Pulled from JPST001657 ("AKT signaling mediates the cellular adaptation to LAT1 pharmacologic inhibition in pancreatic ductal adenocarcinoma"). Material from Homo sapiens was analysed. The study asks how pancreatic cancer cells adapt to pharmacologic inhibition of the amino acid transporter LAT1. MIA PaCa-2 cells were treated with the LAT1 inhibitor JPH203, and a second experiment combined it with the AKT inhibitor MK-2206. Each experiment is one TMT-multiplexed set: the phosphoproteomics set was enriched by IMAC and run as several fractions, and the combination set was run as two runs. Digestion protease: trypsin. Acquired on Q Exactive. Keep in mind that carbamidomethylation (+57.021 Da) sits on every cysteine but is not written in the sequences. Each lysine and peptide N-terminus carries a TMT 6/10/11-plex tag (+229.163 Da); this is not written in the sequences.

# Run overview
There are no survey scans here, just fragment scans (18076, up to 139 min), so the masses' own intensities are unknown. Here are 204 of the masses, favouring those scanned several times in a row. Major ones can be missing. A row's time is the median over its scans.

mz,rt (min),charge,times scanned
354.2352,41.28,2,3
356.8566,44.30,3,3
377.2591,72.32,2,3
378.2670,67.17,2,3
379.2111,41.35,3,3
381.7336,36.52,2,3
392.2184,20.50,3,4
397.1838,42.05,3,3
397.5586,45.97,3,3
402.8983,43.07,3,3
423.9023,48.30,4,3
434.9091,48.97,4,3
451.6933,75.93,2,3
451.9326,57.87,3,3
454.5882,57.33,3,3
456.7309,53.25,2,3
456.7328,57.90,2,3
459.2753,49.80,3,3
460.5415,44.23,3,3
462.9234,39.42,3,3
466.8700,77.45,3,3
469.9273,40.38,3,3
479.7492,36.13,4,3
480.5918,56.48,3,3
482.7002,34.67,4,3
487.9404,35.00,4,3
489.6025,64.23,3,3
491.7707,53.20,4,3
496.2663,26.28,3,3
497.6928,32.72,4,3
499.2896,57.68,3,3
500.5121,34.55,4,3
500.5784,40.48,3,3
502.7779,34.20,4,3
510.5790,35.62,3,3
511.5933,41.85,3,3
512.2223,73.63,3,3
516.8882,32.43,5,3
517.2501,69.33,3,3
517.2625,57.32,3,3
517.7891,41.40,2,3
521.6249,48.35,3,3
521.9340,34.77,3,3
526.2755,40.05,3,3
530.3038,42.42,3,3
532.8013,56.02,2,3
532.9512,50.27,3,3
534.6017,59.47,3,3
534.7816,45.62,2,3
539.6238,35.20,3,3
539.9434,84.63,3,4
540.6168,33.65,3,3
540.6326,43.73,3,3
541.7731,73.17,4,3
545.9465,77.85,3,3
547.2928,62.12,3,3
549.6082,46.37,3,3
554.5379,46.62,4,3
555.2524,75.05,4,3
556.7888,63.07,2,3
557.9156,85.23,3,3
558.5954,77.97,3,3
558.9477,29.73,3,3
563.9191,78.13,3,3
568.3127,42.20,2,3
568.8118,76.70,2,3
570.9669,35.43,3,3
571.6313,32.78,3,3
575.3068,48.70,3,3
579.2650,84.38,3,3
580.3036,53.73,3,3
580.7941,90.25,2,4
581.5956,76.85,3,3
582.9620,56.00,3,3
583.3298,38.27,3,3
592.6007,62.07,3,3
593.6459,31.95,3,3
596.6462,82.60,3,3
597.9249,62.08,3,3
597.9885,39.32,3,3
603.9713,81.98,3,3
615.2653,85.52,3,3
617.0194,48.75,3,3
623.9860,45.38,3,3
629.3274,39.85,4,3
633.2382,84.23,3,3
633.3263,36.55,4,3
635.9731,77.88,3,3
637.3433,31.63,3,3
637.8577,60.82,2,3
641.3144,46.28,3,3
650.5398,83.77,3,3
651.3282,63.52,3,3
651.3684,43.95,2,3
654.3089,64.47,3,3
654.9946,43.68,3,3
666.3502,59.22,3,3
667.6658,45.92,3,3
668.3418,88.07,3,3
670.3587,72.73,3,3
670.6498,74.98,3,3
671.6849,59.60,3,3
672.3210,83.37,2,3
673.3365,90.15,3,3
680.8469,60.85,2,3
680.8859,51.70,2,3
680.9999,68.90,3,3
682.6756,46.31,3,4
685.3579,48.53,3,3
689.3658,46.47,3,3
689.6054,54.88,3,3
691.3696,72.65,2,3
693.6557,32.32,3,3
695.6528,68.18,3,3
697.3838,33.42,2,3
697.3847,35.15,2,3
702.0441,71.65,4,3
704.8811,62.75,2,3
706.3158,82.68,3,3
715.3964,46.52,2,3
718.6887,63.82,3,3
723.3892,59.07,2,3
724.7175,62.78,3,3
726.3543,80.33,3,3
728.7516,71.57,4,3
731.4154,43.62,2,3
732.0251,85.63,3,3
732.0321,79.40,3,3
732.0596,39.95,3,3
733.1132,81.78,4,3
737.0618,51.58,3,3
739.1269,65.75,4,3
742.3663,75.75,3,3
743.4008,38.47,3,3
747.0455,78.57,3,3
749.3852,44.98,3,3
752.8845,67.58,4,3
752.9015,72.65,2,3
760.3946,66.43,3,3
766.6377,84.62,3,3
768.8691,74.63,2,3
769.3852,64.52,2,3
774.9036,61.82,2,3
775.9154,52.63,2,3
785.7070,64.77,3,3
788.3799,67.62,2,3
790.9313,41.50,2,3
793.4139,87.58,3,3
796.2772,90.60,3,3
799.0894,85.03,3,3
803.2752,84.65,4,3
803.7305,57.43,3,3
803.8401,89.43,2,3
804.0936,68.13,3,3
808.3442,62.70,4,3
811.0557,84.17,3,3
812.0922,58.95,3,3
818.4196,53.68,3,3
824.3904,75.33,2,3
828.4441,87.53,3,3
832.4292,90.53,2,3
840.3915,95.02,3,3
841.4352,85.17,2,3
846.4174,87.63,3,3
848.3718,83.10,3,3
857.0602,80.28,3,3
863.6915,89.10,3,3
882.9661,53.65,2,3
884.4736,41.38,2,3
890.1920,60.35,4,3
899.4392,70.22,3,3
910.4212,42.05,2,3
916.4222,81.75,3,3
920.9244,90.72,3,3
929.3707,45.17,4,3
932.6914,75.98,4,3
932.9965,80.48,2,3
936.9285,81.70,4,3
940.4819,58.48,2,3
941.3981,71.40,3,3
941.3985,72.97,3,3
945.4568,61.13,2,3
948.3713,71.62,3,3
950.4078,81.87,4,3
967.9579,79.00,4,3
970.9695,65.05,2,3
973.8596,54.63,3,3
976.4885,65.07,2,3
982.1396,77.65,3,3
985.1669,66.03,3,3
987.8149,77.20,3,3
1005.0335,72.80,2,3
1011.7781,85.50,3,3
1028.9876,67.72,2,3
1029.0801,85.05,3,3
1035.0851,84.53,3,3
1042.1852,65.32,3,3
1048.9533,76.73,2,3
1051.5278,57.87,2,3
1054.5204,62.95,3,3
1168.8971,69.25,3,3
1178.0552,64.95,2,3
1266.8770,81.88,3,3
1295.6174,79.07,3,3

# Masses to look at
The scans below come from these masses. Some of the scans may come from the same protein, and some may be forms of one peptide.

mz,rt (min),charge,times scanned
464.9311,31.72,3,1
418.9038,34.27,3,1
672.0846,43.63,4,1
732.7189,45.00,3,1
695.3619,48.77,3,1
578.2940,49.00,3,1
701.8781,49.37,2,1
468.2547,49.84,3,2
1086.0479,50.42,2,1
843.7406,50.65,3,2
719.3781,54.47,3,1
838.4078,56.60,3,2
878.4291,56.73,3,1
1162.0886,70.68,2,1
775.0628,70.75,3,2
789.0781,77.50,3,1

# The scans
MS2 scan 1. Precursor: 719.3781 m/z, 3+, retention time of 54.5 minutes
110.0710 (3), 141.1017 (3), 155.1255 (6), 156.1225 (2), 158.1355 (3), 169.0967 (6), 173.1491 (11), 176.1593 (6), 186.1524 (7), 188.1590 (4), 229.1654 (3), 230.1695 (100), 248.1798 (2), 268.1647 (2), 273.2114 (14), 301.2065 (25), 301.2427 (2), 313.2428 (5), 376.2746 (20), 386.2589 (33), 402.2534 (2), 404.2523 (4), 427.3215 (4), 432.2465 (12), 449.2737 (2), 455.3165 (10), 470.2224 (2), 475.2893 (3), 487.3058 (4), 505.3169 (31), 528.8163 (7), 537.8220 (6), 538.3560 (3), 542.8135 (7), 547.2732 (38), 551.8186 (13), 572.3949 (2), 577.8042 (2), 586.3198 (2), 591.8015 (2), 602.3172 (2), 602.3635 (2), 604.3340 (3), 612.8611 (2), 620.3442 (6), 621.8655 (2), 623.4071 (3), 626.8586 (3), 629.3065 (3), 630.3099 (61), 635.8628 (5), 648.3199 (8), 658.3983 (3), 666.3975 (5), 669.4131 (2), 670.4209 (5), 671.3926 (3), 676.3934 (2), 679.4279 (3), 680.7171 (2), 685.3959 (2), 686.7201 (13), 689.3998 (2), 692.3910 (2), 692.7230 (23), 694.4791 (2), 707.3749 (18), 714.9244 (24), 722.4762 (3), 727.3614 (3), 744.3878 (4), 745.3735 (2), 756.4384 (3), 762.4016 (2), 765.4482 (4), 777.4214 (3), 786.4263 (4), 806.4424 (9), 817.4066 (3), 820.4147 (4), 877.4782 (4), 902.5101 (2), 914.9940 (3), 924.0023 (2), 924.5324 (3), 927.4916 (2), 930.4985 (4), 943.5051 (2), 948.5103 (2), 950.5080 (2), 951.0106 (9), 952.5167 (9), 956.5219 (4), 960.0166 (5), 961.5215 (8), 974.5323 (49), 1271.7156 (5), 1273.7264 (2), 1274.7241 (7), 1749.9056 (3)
Possible peptides:
  AMDT[Phospho]PKPAVSDEK (0.99)
From: Proliferation marker protein Ki-67 (MKI67, P46013)
Fragment ions: 141.10 -> int. PA-CO, 169.10 -> int. PA, 230.17 -> intact tag, 268.16 -> int. PAV, 273.21 -> a1, 301.21 -> b1, 376.27 -> y1, 404.25 -> a2, 427.32 -> int. PK-CO, 432.25 -> b2, 455.32 -> int. PK, 470.22 -> int. PAVSD, 487.31 -> y2-H2O, 505.32 -> y2, 542.81 -> b6-H3PO4++, 547.27 -> b3, 591.80 -> b6++, 620.34 -> y3, 623.41 -> int. PKPA, 626.86 -> b8-H3PO4++, 630.31 -> b4-H3PO4, 666.40 -> y8++, 676.39 -> b9-H3PO4++, 686.72 -> prec-H3PO4+++, 707.37 -> y4, 714.92 -> y9++, 722.48 -> int. PKPAV, 727.36 -> b5-H3PO4, 756.44 -> y10-H3PO4++, 777.42 -> b11-H3PO4++, 806.44 -> y5, 817.41 -> b11-H2O++, 877.48 -> y6, 956.52 -> y7-H2O, 974.53 -> y7

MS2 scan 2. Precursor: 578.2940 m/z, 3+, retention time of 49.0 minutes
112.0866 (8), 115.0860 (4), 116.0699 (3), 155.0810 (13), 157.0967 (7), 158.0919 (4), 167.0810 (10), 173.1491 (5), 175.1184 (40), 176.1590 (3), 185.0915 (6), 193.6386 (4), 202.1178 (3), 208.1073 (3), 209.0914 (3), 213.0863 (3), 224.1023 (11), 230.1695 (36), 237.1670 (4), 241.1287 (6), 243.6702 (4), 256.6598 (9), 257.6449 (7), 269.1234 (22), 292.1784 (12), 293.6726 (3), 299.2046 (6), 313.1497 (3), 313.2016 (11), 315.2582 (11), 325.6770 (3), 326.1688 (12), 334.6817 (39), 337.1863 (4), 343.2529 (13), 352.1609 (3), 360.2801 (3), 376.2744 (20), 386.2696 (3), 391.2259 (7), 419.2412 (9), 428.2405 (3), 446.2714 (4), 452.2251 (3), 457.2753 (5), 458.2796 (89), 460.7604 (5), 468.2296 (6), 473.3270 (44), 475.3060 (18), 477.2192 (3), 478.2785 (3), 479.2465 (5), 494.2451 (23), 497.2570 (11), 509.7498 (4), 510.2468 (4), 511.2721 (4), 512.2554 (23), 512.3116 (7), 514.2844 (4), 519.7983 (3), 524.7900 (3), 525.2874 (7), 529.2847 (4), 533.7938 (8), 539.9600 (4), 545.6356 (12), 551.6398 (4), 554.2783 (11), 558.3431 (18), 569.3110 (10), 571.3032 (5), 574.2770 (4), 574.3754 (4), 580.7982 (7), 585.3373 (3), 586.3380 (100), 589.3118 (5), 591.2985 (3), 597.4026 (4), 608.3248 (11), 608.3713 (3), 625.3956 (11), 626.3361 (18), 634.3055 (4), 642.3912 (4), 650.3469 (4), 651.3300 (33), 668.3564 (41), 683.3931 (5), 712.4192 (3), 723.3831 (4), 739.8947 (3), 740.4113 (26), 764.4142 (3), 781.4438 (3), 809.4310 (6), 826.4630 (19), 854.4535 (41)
Possible peptides:
  LDQPGNLPGS[Phospho]NRR (0.99)
From: Proliferation marker protein Ki-67 (MKI67, P46013)
Fragment ions: 112.09 -> immonium R-NH3, 155.08 -> int. PG, 158.09 -> y1-NH3, 175.12 -> y1, 230.17 -> intact tag, 257.64 -> y4-H3PO4++, 269.12 -> int. PGN, 315.26 -> a1, 334.68 -> y6-H3PO4++, 343.25 -> b1, 391.23 -> y7-H3PO4++, 458.28 -> b2, 514.28 -> y4-H3PO4, 525.29 -> y10-H3PO4++, 545.64 -> prec-H3PO4+++, 558.34 -> a3, 569.31 -> b3-NH3, 571.30 -> y5-H3PO4, 586.34 -> b3, 589.31 -> y11-H3PO4++, 668.36 -> y6-H3PO4, 683.39 -> b4, 712.42 -> a5, 723.38 -> b5-NH3, 740.41 -> b5, 781.44 -> y7-H3PO4, 826.46 -> a6, 854.45 -> b6

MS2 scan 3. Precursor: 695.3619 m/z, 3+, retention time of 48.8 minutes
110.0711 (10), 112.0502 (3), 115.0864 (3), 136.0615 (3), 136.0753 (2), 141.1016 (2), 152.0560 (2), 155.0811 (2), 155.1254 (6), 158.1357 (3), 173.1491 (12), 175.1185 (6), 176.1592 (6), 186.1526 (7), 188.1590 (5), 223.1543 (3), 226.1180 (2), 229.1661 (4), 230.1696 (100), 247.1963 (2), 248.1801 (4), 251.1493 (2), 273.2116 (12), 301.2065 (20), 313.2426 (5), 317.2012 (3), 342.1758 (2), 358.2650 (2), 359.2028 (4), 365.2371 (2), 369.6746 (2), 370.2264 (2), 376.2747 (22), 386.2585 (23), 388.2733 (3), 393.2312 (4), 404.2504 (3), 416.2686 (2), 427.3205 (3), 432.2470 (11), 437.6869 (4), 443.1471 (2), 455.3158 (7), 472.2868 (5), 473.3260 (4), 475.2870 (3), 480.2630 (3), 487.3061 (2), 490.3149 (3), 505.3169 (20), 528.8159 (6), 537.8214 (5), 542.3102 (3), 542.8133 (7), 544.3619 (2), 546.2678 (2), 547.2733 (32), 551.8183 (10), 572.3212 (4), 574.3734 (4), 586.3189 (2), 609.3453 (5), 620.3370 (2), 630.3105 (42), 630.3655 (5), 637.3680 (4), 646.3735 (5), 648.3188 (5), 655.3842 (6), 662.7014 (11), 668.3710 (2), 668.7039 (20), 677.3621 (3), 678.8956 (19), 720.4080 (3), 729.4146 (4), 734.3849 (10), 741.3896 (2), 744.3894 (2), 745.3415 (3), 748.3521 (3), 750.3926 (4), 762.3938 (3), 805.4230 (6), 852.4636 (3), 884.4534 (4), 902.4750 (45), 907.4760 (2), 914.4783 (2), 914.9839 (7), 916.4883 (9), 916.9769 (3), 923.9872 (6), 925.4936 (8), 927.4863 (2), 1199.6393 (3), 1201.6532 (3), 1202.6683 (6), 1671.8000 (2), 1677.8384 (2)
Possible peptides:
  AMDT[Phospho]PKPAGGDEK (0.99)
From: Proliferation marker protein Ki-67 (MKI67, P46013)
Fragment ions: 226.12 -> int. PAG, 230.17 -> intact tag, 273.21 -> a1, 301.21 -> b1, 358.27 -> y1-H2O, 376.27 -> y1, 404.25 -> a2, 432.25 -> b2, 487.31 -> y2-H2O, 505.32 -> y2, 542.81 -> b6-H3PO4++, 547.27 -> b3, 620.34 -> y3, 630.31 -> b4-H3PO4, 630.37 -> y8++, 662.70 -> prec-H3PO4+++, 677.36 -> y4, 678.90 -> y9++, 720.41 -> y10-H3PO4++, 734.38 -> y5, 741.39 -> b11-H3PO4++, 805.42 -> y6, 902.48 -> y7

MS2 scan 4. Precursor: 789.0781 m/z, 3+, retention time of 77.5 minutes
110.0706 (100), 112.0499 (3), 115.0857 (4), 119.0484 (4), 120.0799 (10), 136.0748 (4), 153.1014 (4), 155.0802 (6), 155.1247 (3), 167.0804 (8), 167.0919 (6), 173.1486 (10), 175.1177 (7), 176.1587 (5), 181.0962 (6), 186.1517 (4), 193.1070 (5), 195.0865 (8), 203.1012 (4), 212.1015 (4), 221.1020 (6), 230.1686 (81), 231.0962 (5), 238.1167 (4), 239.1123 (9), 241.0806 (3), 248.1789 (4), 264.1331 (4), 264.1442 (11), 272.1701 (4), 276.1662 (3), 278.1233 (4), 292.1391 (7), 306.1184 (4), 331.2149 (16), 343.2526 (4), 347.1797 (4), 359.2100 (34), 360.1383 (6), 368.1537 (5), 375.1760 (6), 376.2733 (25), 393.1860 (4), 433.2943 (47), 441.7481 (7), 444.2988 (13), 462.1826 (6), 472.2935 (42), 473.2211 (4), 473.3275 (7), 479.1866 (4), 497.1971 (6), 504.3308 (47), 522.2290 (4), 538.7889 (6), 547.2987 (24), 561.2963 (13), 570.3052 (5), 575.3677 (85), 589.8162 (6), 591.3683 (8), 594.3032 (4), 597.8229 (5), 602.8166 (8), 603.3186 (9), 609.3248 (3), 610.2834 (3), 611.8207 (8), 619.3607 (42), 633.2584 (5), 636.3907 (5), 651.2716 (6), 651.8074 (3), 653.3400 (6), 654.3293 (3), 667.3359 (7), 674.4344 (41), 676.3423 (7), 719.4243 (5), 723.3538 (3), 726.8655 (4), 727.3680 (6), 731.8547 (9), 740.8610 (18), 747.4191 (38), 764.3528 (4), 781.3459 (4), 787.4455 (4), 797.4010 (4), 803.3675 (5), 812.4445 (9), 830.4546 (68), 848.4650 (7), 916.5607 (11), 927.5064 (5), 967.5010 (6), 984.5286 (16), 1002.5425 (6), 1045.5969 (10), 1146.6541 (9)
Possible peptides:
  ELFQT[Phospho]PGHTEELVAAGK (0.85)
  ELFQTPGHT[Phospho]EELVAAGK (0.15)
The peaks do not settle the modification site.
From: Proliferation marker protein Ki-67 (MKI67, P46013)
Fragment ions, assuming the first: 110.07 -> immonium H, 120.08 -> immonium F, 155.08 -> int. PG, 167.09 -> int. GH-CO, 195.09 -> int. GH, 203.10 -> int. TE-CO, 221.10 -> int. HT-H2O, 230.17 -> intact tag, 231.10 -> int. TE, 239.11 -> int. HT, 292.14 -> int. PGH, 331.21 -> a1, 359.21 -> b1, 360.14 -> int. TEE, 368.15 -> int. HTE, 376.27 -> y1, 393.19 -> int. PGHT, 433.29 -> y2, 444.30 -> a2, 472.29 -> b2, 473.22 -> int. TEEL, 497.20 -> int. HTEE, 504.33 -> y3, 522.23 -> int. PGHTE, 561.30 -> b8-H3PO4++, 575.37 -> y4, 591.37 -> a3, 610.28 -> b8++, 611.82 -> b9-H3PO4++, 619.36 -> b3, 651.27 -> int. PGHTEE, 651.81 -> b9-H2O++, 674.43 -> y5, 676.34 -> b10-H3PO4++, 719.42 -> a4, 740.86 -> b11-H3PO4++, 747.42 -> b4, 797.40 -> b12-H3PO4++, 830.45 -> b5-H3PO4, 916.56 -> y7, 927.51 -> b6-H3PO4, 984.53 -> b7-H3PO4, 1045.60 -> y8, 1146.65 -> y9

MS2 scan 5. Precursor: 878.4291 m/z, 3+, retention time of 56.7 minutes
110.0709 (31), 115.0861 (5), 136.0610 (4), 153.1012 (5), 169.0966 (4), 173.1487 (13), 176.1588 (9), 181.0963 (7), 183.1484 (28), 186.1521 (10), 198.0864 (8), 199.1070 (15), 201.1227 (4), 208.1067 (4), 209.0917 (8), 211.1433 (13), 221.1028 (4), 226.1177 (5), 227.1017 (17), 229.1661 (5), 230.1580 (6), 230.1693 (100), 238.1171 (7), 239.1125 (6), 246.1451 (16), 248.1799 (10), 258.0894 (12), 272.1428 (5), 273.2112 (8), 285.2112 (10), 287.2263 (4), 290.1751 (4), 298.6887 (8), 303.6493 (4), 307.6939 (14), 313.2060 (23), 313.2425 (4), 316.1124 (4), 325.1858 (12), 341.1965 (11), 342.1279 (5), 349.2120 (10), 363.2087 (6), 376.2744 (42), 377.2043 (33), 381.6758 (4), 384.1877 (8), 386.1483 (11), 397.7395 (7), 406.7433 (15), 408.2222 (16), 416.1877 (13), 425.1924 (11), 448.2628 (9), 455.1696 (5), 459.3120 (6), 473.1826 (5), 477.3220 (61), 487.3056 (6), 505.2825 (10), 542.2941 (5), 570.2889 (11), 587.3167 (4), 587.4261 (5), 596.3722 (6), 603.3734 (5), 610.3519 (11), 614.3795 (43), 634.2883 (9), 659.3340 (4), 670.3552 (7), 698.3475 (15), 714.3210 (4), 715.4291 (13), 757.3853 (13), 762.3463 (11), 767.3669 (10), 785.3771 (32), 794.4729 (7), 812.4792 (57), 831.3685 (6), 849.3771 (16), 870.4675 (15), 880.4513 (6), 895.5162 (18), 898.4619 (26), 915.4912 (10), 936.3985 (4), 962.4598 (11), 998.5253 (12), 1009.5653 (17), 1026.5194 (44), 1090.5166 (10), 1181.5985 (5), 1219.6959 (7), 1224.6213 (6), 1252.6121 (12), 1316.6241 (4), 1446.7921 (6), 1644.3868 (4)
Possible peptides:
  M[Oxidation]PCQSLQPEPINT[Phospho]PTHTK (0.90)
From: Proliferation marker protein Ki-67 (MKI67, P46013)
Fragment ions: 110.07 -> immonium H, 230.16 -> y2-H2O++, 230.17 -> intact tag, 298.69 -> y3-H2O++, 307.69 -> y3++, 325.19 -> int. PIN, 349.21 -> a1, 376.27 -> y1, 377.20 -> b1, 386.15 -> int. PCQ, 397.74 -> y5-H2O++, 406.74 -> y5++, 448.26 -> y6-H3PO4++, 459.31 -> y2-H2O, 473.18 -> int. PCQS, 477.32 -> y2, 505.28 -> y7-H3PO4++, 570.29 -> b3-CH4SO, 596.37 -> y3-H2O, 610.35 -> y9-H3PO4++, 614.38 -> y3, 634.29 -> b3, 659.33 -> y9++, 698.35 -> b4-CH4SO, 714.32 -> int. PCQSLQ, 715.43 -> y4, 762.35 -> b4, 785.38 -> b5-CH4SO, 794.47 -> y5-H2O, 812.48 -> y5, 831.37 -> b5-H2O, 849.38 -> b5, 895.52 -> y6-H3PO4, 898.46 -> b6-CH4SO, 962.46 -> b6, 1009.57 -> y7-H3PO4, 1026.52 -> b7-CH4SO, 1090.52 -> b7, 1219.70 -> y9-H3PO4, 1252.61 -> b9-CH4SO, 1316.62 -> b9

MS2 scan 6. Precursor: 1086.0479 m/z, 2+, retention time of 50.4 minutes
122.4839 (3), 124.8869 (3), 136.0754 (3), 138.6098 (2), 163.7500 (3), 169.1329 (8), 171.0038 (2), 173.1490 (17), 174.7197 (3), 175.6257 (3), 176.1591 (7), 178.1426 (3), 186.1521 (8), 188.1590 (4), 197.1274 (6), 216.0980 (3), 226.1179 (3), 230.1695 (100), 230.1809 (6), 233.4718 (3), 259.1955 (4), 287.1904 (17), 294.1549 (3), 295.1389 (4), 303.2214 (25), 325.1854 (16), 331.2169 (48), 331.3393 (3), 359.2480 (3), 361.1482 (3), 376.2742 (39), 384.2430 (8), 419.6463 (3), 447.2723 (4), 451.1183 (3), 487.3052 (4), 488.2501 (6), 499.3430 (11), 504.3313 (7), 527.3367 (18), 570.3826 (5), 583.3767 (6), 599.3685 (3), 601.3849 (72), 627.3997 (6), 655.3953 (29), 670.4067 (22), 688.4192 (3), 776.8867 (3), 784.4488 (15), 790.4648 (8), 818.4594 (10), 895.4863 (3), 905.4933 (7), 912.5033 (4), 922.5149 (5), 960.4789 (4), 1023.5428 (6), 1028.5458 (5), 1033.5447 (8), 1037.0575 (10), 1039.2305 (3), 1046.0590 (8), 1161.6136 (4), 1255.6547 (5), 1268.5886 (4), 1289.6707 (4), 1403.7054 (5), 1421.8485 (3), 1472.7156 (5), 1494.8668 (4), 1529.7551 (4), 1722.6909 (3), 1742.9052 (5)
Possible peptides:
  TPVQYSQQQNS[Phospho]PQK (0.99)
From: Proliferation marker protein Ki-67 (MKI67, P46013)
Fragment ions: 136.08 -> immonium Y, 169.13 -> int. PV-CO, 197.13 -> int. PV, 216.10 -> int. SQ, 226.12 -> int. PQ, 230.17 -> intact tag, 303.22 -> a1, 325.19 -> int. PVQ, 331.22 -> b1, 359.25 -> y1-NH3, 376.27 -> y1, 487.31 -> y2-NH3, 488.25 -> int. PVQY, 499.34 -> a3, 504.33 -> y2, 527.34 -> b3, 583.38 -> y3-H2O, 601.38 -> y3, 627.40 -> a4, 655.40 -> b4, 670.41 -> y4-H3PO4, 784.45 -> y5-H3PO4, 790.46 -> a5, 818.46 -> b5, 905.49 -> b6, 912.50 -> y6-H3PO4, 1033.54 -> b7, 1037.06 -> prec-H3PO4++, 1161.61 -> b8, 1255.65 -> y9-H3PO4, 1289.67 -> b9, 1403.71 -> b10, 1472.72 -> b11-H3PO4, 1742.91 -> y13-H3PO4

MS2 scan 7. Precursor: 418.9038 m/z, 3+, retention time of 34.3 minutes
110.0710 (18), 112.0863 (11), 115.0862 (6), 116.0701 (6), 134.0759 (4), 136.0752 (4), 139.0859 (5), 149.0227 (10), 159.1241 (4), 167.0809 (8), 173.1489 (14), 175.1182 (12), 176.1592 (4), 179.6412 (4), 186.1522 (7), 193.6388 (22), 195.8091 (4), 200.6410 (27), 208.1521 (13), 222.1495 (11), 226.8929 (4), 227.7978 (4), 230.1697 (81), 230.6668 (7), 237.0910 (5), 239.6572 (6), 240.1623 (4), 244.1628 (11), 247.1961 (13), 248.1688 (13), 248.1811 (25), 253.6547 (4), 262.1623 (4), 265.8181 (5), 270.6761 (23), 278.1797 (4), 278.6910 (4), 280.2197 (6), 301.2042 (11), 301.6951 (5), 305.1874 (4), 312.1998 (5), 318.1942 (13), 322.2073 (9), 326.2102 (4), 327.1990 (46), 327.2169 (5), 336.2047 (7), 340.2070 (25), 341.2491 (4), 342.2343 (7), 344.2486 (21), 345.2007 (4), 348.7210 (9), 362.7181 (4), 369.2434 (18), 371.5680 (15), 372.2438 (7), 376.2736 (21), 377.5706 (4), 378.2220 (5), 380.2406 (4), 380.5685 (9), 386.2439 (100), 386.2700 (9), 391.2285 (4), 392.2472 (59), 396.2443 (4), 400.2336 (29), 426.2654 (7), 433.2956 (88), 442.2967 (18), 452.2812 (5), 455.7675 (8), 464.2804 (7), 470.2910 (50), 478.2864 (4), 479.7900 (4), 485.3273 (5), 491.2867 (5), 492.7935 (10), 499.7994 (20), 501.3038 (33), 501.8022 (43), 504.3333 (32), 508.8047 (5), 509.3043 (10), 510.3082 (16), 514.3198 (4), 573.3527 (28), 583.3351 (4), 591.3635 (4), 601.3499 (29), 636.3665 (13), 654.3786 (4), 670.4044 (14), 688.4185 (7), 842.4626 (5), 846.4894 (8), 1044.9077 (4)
Possible peptides:
  RTPS[Phospho]AGK (0.80)
  RT[Phospho]PSAGK (0.20)
The peaks do not settle the modification site.
From: Proliferation marker protein Ki-67 (MKI67, P46013)
Fragment ions, assuming the first: 112.09 -> immonium R-NH3, 193.64 -> b1++, 230.17 -> intact tag, 244.16 -> b2++, 327.20 -> b4-H3PO4++, 362.72 -> b5-H3PO4++, 376.27 -> y1, 386.24 -> prec-H3PO4+++, 386.27 -> b1, 391.23 -> b6-H3PO4++, 433.30 -> y2, 470.29 -> b2-NH3, 504.33 -> y3, 573.35 -> y4-H3PO4, 670.40 -> y5-H3PO4

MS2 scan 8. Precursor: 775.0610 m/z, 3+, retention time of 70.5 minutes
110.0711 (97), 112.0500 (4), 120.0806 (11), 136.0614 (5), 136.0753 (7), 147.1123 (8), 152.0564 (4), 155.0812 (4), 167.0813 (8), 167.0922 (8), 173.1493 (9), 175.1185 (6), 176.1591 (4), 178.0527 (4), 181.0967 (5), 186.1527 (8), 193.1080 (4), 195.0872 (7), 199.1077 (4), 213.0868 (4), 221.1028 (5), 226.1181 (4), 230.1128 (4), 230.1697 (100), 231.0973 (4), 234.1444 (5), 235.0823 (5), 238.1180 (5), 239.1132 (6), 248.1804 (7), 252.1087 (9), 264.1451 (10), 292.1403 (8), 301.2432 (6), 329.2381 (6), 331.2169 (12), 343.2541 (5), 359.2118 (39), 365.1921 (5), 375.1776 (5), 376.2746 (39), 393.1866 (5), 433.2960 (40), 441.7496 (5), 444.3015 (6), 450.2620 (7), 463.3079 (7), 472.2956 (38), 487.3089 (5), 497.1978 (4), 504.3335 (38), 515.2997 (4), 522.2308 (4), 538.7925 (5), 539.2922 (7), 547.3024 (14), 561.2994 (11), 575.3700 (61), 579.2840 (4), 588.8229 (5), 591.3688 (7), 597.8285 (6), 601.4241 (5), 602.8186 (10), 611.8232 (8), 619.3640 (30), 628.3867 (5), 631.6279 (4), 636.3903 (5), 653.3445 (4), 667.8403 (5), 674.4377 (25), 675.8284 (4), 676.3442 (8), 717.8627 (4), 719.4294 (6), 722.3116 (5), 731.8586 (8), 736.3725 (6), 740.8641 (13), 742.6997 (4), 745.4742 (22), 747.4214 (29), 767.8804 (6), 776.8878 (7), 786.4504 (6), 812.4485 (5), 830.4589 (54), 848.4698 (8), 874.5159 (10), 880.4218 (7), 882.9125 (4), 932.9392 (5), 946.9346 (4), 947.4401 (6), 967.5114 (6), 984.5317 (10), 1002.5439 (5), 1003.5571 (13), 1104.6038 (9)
Possible peptides:
  ELFQT[Phospho]PGHTEEAVAAGK (0.85)
  ELFQTPGHT[Phospho]EEAVAAGK (0.10)
The peaks do not settle the modification site.
From: Proliferation marker protein Ki-67 (MKI67, P46013)
Fragment ions, assuming the first: 110.07 -> immonium H, 120.08 -> immonium F, 155.08 -> int. PG, 167.09 -> int. GH-CO, 195.09 -> int. GH, 213.09 -> int. TE-H2O, 221.10 -> int. HT-H2O, 230.17 -> intact tag, 231.10 -> int. TE, 239.11 -> int. HT, 292.14 -> int. PGH, 331.22 -> a1, 359.21 -> b1, 376.27 -> y1, 393.19 -> int. PGHT, 433.30 -> y2, 444.30 -> a2, 472.30 -> b2, 487.31 -> y3-NH3, 497.20 -> int. HTEE, 504.33 -> y3, 522.23 -> int. PGHTE, 561.30 -> b8-H3PO4++, 575.37 -> y4, 591.37 -> a3, 611.82 -> b9-H3PO4++, 619.36 -> b3, 674.44 -> y5, 676.34 -> b10-H3PO4++, 719.43 -> a4, 740.86 -> b11-H3PO4++, 745.47 -> y6, 747.42 -> b4, 830.46 -> b5-H3PO4, 874.52 -> y7, 984.53 -> b7-H3PO4, 1003.56 -> y8, 1104.60 -> y9

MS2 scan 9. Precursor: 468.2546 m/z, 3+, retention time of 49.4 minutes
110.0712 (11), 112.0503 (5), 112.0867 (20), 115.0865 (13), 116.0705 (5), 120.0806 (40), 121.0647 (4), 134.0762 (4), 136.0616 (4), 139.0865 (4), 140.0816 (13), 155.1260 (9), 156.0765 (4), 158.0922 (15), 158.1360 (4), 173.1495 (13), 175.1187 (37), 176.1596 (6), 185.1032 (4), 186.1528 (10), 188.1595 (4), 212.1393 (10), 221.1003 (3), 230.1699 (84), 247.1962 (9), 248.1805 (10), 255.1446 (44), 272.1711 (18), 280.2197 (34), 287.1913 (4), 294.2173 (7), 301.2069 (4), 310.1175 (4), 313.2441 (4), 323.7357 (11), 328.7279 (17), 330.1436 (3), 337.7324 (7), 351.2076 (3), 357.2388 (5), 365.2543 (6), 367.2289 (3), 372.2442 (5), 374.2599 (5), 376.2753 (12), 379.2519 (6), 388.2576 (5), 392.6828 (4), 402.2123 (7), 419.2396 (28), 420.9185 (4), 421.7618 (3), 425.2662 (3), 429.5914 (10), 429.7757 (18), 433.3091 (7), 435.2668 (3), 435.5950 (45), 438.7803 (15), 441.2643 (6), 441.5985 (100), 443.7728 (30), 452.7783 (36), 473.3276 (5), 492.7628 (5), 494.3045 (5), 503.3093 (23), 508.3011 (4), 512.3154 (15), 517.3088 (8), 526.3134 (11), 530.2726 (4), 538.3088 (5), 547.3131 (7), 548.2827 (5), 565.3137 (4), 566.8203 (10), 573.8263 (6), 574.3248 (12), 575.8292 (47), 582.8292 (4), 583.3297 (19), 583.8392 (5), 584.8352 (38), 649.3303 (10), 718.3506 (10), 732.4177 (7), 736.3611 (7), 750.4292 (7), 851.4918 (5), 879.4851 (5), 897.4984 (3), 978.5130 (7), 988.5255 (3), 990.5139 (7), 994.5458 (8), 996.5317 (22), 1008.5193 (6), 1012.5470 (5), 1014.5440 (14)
Possible peptides:
  KS[Phospho]TEFPR (0.98)
From: Proliferation marker protein Ki-67 (MKI67, P46013)
Fragment ions: 112.09 -> immonium R-NH3, 120.08 -> immonium F, 158.09 -> y1-NH3, 175.12 -> y1, 230.17 -> intact tag, 255.14 -> y2-NH3, 272.17 -> y2, 294.22 -> b1++, 328.73 -> b2-H3PO4++, 379.25 -> b3-H3PO4++, 402.21 -> y3-NH3, 419.24 -> y3, 435.60 -> prec-H3PO4+++, 443.77 -> b4-H3PO4++, 492.76 -> b4++, 517.31 -> b5-H3PO4++, 530.27 -> y4-H2O, 548.28 -> y4, 649.33 -> y5, 718.35 -> y6-H3PO4

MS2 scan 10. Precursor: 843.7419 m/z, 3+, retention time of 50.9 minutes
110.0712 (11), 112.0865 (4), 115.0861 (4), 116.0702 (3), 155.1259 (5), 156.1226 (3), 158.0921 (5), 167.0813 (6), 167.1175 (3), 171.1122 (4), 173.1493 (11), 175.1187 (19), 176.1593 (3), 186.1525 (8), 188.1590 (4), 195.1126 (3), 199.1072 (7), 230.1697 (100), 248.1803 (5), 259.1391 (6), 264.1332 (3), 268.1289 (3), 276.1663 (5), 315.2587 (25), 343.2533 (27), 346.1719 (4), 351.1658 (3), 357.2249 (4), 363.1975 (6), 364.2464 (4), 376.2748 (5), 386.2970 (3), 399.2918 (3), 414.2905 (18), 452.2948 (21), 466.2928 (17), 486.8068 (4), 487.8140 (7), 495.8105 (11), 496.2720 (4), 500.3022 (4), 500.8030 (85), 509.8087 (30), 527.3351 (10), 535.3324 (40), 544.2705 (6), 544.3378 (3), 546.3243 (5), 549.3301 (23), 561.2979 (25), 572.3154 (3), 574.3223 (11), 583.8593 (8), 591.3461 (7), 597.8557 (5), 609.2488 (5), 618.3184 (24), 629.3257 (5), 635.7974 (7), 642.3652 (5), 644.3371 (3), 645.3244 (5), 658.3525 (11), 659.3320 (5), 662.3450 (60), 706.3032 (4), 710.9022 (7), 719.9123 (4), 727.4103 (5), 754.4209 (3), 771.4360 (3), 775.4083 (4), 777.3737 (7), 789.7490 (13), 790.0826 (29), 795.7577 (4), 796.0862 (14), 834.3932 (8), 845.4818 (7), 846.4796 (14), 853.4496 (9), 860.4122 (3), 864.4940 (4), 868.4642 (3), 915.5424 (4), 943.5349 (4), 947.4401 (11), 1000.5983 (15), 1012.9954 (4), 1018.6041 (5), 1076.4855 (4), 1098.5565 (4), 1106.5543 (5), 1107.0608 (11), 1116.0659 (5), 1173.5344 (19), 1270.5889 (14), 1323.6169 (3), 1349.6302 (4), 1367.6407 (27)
Possible peptides:
  IACKS[Phospho]PPPESM[Oxidation]DTPTSTR (0.95)
From: Proliferation marker protein Ki-67 (MKI67, P46013)
Fragment ions: 112.09 -> immonium R-NH3, 158.09 -> y1-NH3, 175.12 -> y1, 230.17 -> intact tag, 259.14 -> y2-NH3, 276.17 -> y2, 315.26 -> a1, 343.25 -> b1, 346.17 -> y3-NH3, 363.20 -> y3, 386.30 -> a2, 414.29 -> b2, 466.29 -> b4++, 500.80 -> b5-H3PO4++, 544.27 -> y5-NH3, 546.32 -> a3, 549.33 -> b6-H3PO4++, 561.30 -> y5, 574.32 -> b3, 597.86 -> b7-H3PO4++, 644.34 -> y6-H2O, 645.32 -> y6-NH3, 662.35 -> y6, 710.90 -> b9-H3PO4++, 754.42 -> b10-H3PO4++, 777.37 -> y7, 860.41 -> y8-CH4SO, 947.44 -> y9-CH4SO, 1000.60 -> b5-H3PO4, 1076.49 -> y10-CH4SO, 1173.53 -> y11-CH4SO, 1270.59 -> y12-CH4SO, 1367.64 -> y13-CH4SO

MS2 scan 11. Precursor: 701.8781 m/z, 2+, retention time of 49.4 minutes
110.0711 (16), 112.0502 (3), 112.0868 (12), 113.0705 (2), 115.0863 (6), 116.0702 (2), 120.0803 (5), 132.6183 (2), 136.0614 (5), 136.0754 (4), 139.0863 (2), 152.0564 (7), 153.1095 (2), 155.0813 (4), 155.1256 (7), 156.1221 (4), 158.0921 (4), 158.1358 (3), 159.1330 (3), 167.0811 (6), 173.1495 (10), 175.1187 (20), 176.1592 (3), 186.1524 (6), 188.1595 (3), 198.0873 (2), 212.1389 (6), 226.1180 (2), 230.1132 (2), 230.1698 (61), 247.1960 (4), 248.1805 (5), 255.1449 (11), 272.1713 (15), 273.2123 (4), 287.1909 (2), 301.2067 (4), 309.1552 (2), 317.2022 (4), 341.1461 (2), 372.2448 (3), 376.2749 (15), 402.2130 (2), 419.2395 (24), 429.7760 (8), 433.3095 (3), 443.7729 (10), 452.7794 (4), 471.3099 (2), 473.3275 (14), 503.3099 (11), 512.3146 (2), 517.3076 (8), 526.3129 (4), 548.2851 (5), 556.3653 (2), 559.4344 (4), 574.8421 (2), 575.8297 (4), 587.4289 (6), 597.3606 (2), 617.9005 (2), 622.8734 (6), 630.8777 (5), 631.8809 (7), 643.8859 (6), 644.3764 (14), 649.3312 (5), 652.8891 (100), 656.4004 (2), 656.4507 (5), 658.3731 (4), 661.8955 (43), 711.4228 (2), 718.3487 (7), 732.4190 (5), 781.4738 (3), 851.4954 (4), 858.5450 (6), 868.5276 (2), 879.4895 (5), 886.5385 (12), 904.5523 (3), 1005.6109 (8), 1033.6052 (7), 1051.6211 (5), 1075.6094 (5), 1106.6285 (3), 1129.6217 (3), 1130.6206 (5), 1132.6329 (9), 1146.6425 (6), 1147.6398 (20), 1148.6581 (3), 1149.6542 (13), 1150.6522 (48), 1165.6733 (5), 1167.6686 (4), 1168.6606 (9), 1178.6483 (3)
Same neutral mass as scan 9, in a different charge state and at about the same time. Shared peaks include scan 9's y1, y2, y3, y4 and y5.
Possible peptides:
  KS[Phospho]TEFPR (0.98)
From: Proliferation marker protein Ki-67 (MKI67, P46013)
Fragment ions: 112.09 -> immonium R-NH3, 120.08 -> immonium F, 158.09 -> y1-NH3, 175.12 -> y1, 230.17 -> intact tag, 255.14 -> y2-NH3, 272.17 -> y2, 402.21 -> y3-NH3, 419.24 -> y3, 443.77 -> b4-H3PO4++, 517.31 -> b5-H3PO4++, 548.29 -> y4, 559.43 -> a1, 587.43 -> b1, 649.33 -> y5, 652.89 -> prec-H3PO4++, 656.45 -> b2-H3PO4, 718.35 -> y6-H3PO4, 886.54 -> b4-H3PO4, 1033.61 -> b5-H3PO4

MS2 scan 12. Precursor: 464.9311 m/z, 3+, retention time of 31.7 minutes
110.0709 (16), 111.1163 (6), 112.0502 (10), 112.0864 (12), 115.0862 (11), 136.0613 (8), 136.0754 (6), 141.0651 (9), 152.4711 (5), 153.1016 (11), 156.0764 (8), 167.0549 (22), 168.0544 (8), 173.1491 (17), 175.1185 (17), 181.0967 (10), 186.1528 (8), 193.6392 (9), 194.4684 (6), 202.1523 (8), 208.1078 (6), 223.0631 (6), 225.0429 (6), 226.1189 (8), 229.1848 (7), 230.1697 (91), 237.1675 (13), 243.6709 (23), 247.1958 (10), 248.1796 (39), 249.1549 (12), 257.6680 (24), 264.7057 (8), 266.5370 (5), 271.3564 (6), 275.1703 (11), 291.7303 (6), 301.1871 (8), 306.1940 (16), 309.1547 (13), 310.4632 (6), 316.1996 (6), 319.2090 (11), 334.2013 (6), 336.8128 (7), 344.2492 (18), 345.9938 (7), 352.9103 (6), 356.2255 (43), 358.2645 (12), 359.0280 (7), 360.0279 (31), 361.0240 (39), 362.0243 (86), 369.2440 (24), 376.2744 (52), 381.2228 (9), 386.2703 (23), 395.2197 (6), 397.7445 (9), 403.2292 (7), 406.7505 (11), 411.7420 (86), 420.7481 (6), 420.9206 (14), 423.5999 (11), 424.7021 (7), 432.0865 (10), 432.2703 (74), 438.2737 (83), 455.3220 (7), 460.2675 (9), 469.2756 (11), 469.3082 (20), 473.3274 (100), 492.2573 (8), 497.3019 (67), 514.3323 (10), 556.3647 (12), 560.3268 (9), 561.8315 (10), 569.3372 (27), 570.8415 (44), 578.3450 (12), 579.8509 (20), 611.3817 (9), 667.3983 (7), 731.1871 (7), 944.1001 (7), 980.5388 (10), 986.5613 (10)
Possible peptides:
  RQPQT[Phospho]PK (0.99)
From: Proliferation marker protein Ki-67 (MKI67, P46013)
Fragment ions: 112.09 -> immonium R-NH3, 193.64 -> b1++, 230.17 -> intact tag, 237.17 -> y2++, 249.15 -> b2-NH3++, 257.67 -> b2++, 306.19 -> b3++, 358.26 -> y1-H2O, 376.27 -> y1, 386.27 -> b1, 411.74 -> b5-H3PO4++, 432.27 -> prec-H3PO4+++, 460.27 -> b6-H3PO4++, 473.33 -> y2, 497.30 -> b2-NH3, 514.33 -> b2, 556.36 -> y3-H3PO4, 611.38 -> b3

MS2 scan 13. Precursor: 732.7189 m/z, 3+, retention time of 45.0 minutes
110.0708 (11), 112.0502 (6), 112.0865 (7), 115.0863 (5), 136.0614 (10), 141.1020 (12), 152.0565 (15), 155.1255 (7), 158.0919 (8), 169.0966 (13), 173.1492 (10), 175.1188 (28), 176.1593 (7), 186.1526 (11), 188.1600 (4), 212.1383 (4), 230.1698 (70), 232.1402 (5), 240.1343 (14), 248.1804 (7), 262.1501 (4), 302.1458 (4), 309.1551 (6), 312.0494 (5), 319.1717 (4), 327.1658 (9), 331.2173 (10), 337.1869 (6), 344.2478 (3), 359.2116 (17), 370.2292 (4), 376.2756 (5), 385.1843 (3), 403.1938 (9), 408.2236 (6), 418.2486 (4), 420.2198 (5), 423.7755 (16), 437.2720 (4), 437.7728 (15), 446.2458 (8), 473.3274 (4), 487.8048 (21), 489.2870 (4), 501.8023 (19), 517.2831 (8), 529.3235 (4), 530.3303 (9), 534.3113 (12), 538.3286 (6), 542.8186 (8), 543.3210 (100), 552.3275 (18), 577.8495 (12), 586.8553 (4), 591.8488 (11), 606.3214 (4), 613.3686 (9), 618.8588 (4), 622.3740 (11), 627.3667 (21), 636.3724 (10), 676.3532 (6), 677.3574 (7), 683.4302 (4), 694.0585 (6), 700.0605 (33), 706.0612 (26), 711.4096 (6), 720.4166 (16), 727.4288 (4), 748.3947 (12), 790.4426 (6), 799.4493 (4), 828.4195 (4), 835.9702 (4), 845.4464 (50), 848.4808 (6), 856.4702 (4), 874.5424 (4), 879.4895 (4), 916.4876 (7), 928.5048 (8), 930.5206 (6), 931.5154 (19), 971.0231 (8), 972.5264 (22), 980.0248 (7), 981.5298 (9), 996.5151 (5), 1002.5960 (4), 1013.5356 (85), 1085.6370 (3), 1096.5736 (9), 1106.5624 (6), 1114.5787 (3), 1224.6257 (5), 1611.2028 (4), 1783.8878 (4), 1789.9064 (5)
Possible peptides:
  ESAKQT[Phospho]PAPAASVTGSR (0.99)
From: Proliferation marker protein Ki-67 (MKI67, P46013)
Fragment ions: 112.09 -> immonium R-NH3, 141.10 -> int. PA-CO, 158.09 -> y1-NH3, 169.10 -> int. PA, 175.12 -> y1, 230.17 -> intact tag, 240.13 -> int. APA, 262.15 -> y2, 302.15 -> y3-NH3, 319.17 -> y3, 327.17 -> int. PAAS, 331.22 -> a1, 337.19 -> int. PAPA, 359.21 -> b1, 403.19 -> y4-NH3, 408.22 -> int. PAPAA, 418.25 -> a2, 420.22 -> y4, 437.77 -> b4++, 446.25 -> b2, 489.29 -> a3, 501.80 -> b5++, 517.28 -> b3, 543.32 -> b6-H3PO4++, 591.85 -> b7-H3PO4++, 606.32 -> y6, 627.37 -> b8-H3PO4++, 676.35 -> b8++, 677.36 -> y7, 700.06 -> prec-H3PO4+++, 711.41 -> b10-H3PO4++, 748.39 -> y8, 790.44 -> b12-H3PO4++, 828.42 -> y9-NH3, 845.45 -> y9, 874.54 -> b4, 916.49 -> y10, 996.52 -> y11-NH3, 1002.60 -> b5, 1013.54 -> y11, 1085.64 -> b6-H3PO4, 1096.57 -> y12-H3PO4, 1224.63 -> y13-H3PO4

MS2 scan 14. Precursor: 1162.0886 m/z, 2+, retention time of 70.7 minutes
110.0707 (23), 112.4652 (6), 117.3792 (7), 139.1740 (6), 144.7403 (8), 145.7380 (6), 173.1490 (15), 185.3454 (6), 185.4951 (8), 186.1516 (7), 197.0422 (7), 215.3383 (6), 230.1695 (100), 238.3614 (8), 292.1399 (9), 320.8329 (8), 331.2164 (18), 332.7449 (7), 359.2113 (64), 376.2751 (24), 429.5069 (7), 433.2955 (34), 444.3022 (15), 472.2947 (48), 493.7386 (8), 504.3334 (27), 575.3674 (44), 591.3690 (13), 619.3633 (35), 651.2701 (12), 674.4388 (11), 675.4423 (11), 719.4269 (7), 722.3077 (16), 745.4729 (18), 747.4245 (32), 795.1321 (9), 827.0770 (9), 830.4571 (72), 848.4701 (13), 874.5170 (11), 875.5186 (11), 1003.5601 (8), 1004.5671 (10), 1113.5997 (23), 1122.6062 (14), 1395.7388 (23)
The same neutral mass as scan 8, in a different charge state and at about the same time. Shared peaks include that scan's y1, y2, y3, y4, y5, y6, y7 and y8.
Possible peptides:
  ELFQT[Phospho]PGHTEEAVAAGK (0.90)
  ELFQTPGHT[Phospho]EEAVAAGK (0.10)
The peaks do not settle the modification site.
From: Proliferation marker protein Ki-67 (MKI67, P46013)
Fragment ions, assuming the first: 110.07 -> immonium H, 230.17 -> intact tag, 292.14 -> int. PGH, 331.22 -> a1, 359.21 -> b1, 376.28 -> y1, 433.30 -> y2, 444.30 -> a2, 472.29 -> b2, 504.33 -> y3, 575.37 -> y4, 591.37 -> a3, 619.36 -> b3, 651.27 -> int. PGHTEE, 674.44 -> y5, 719.43 -> a4, 745.47 -> y6, 747.42 -> b4, 830.46 -> b5-H3PO4, 874.52 -> y7, 875.52 -> y7 isotope, 1003.56 -> y8, 1004.57 -> y8 isotope, 1395.74 -> y12

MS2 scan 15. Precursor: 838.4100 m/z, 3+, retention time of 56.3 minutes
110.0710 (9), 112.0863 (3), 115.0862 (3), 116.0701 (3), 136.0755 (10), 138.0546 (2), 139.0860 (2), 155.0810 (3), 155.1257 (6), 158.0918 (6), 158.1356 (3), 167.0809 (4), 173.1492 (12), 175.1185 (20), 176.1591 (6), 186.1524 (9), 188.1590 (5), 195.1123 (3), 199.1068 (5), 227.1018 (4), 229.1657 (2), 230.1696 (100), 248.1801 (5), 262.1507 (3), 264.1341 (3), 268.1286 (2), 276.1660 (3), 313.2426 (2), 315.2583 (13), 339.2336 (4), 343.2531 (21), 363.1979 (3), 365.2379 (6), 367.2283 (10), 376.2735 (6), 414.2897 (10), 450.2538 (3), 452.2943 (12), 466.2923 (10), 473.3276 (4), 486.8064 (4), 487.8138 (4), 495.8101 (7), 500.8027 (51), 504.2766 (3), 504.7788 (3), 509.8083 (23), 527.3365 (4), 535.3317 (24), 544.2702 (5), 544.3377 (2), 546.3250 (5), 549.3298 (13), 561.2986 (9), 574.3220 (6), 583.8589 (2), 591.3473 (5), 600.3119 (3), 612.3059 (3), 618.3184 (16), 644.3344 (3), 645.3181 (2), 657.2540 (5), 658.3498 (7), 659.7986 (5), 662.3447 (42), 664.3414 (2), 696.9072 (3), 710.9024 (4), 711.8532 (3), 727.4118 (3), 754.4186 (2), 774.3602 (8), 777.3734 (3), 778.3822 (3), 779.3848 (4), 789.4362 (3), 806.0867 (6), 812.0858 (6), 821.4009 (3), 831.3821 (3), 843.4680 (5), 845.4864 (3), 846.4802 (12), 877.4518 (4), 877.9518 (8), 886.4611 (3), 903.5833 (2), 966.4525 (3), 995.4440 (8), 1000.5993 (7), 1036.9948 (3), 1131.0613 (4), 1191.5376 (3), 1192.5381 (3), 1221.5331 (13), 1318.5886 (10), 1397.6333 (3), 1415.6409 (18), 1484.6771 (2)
Relative to scan 10, the neutral mass is about 16.00 Da lighter. The peaks in common include scan 10's b3, b4++, y1, y2, y3, y5, y6 and y7.
Possible peptides:
  IACKS[Phospho]PPPESMDTPTSTR (0.99)
From: Proliferation marker protein Ki-67 (MKI67, P46013)
Fragment ions: 112.09 -> immonium R-NH3, 158.09 -> y1-NH3, 175.12 -> y1, 230.17 -> intact tag, 276.17 -> y2, 315.26 -> a1, 343.25 -> b1, 363.20 -> y3, 414.29 -> b2, 466.29 -> b4++, 500.80 -> b5-H3PO4++, 544.27 -> y5-NH3, 546.33 -> a3, 549.33 -> b6-H3PO4++, 561.30 -> y5, 574.32 -> b3, 644.33 -> y6-H2O, 645.32 -> y6-NH3, 657.25 -> int. PPESMD, 659.80 -> y12++, 662.34 -> y6, 710.90 -> b9-H3PO4++, 754.42 -> b10-H3PO4++, 777.37 -> y7, 877.45 -> b12-H3PO4++, 877.95 -> b12-H3PO4++ isotope, 995.44 -> y9, 1000.60 -> b5-H3PO4, 1036.99 -> y17-H3PO4++, 1221.53 -> y11, 1318.59 -> y12, 1397.63 -> y13-H2O, 1415.64 -> y13, 1484.68 -> y14-H3PO4

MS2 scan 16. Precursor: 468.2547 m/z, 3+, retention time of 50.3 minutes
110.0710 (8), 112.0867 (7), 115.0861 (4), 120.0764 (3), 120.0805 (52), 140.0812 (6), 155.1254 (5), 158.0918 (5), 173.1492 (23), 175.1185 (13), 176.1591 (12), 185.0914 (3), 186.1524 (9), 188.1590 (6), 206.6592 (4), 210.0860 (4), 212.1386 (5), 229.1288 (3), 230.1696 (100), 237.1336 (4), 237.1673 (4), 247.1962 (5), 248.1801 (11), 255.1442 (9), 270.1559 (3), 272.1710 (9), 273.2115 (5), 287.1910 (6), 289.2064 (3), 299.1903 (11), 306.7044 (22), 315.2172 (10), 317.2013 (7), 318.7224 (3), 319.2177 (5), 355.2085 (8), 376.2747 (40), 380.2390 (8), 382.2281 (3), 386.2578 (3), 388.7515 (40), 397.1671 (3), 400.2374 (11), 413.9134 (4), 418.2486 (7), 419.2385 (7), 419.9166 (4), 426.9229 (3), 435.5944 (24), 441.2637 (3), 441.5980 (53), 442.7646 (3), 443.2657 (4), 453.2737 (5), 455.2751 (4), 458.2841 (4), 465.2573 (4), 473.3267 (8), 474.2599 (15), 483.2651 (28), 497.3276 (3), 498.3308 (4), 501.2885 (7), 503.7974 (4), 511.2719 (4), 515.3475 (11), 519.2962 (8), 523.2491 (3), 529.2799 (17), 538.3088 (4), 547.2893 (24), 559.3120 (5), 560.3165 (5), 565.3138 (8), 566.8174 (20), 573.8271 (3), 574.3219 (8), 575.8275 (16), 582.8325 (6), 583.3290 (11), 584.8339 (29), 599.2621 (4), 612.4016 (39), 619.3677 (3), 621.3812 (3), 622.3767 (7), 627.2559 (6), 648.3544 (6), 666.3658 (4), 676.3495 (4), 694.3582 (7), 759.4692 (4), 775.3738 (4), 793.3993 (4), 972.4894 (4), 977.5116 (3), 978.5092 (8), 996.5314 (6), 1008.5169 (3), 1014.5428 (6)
Possible peptides:
  S[Phospho]TEFPRK (0.85)
  ST[Phospho]EFPRK (0.15)
The peaks do not settle the modification site.
From: Proliferation marker protein Ki-67 (MKI67, P46013)
Fragment ions, assuming the first: 112.09 -> immonium R-NH3, 120.08 -> immonium F, 230.17 -> intact tag, 306.70 -> y3-NH3++, 315.22 -> y3++, 376.27 -> y1, 380.24 -> y4-NH3++, 388.75 -> y4++, 397.17 -> b1, 400.24 -> b2-H3PO4, 435.59 -> prec-H3PO4+++, 453.27 -> y5++, 465.26 -> b6-H3PO4++, 503.80 -> y6++, 515.35 -> y2-NH3, 529.28 -> b3-H3PO4, 599.26 -> a3, 612.40 -> y3-NH3, 627.26 -> b3, 676.35 -> b4-H3PO4, 759.47 -> y4-NH3

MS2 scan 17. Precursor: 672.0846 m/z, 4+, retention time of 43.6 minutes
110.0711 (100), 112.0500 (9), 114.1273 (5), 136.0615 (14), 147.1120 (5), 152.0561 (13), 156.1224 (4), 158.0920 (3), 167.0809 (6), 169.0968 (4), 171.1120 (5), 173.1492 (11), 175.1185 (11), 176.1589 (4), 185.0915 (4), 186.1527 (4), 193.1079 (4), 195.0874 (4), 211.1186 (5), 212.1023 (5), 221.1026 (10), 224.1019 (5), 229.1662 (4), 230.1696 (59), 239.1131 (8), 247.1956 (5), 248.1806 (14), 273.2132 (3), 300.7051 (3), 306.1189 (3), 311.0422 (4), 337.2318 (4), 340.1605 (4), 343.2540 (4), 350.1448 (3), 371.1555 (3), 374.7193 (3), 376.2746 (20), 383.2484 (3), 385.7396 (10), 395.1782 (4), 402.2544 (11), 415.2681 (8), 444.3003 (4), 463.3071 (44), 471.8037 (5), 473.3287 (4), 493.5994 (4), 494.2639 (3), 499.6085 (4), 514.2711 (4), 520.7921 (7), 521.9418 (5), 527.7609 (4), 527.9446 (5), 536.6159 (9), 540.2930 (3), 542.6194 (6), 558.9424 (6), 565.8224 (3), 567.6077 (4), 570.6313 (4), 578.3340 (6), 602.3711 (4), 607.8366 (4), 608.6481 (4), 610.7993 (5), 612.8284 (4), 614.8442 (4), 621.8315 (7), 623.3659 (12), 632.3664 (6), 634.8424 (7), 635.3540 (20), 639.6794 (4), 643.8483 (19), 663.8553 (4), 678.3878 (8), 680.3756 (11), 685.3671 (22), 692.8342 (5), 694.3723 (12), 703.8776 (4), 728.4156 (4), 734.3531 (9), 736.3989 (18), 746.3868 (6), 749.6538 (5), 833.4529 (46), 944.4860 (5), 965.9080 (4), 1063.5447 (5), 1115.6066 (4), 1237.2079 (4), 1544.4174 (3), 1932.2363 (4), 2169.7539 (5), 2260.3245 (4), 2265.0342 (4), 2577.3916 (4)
Possible peptides:
  LTRTS[Phospho]GETTQTHTEPTGDSK (0.60)
  LTRT[Phospho]SGETTQTHTEPTGDSK (0.35)
The peaks do not settle the modification site.
From: Proliferation marker protein Ki-67 (MKI67, P46013)
Fragment ions, assuming the first: 110.07 -> immonium H, 230.17 -> intact tag, 300.71 -> b3++, 340.16 -> int. THT, 343.25 -> b1, 371.16 -> int. PTGD, 376.27 -> y1, 385.74 -> b5-H3PO4++, 444.30 -> b2, 463.31 -> y2, 527.76 -> b7++, 578.33 -> y3, 635.35 -> y4, 643.85 -> b10-H3PO4++, 692.83 -> b10++, 694.37 -> b11-H3PO4++, 734.35 -> b11-H2O++, 736.40 -> y5, 833.45 -> y6, 944.49 -> y7-H2O, 1063.54 -> y8

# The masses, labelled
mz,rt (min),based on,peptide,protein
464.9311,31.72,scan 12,RQPQT[Phospho]PK,MKI67
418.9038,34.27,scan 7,RTPS[Phospho]AGK (site uncertain),MKI67
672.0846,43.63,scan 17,LTRTS[Phospho]GETTQTHTEPTGDSK (site uncertain),MKI67
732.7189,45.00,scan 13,ESAKQT[Phospho]PAPAASVTGSR,MKI67
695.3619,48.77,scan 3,AMDT[Phospho]PKPAGGDEK,MKI67
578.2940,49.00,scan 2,LDQPGNLPGS[Phospho]NRR,MKI67
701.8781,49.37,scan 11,KS[Phospho]TEFPR,MKI67
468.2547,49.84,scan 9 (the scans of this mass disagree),KS[Phospho]TEFPR,MKI67
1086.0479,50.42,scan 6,TPVQYSQQQNS[Phospho]PQK,MKI67
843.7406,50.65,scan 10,IACKS[Phospho]PPPESM[Oxidation]DTPTSTR,MKI67
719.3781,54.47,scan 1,AMDT[Phospho]PKPAVSDEK,MKI67
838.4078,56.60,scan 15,IACKS[Phospho]PPPESMDTPTSTR,MKI67
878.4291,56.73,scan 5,M[Oxidation]PCQSLQPEPINT[Phospho]PTHTK,MKI67
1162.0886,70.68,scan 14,ELFQT[Phospho]PGHTEEAVAAGK (site uncertain),MKI67
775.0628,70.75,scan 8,ELFQT[Phospho]PGHTEEAVAAGK (site uncertain),MKI67
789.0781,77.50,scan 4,ELFQT[Phospho]PGHTEELVAAGK (site uncertain),MKI67

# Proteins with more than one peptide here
- Scans 1, 2, 3, 4, 5, 6, 7, 8, 9, 10, 11, 12, 13, 14, 15, 16 and 17: 14 peptides of Proliferation marker protein Ki-67 (MKI67, P46013). These scans cover residues 107-114, 347-360, 1005-1022, 1229-1245, 1351-1367, 1530-1536, 1806-1818, 2101-2118, 2265-2277, 2386-2398, 2422-2428, 2501-2520 and 2768-2784 of its 3256 residues.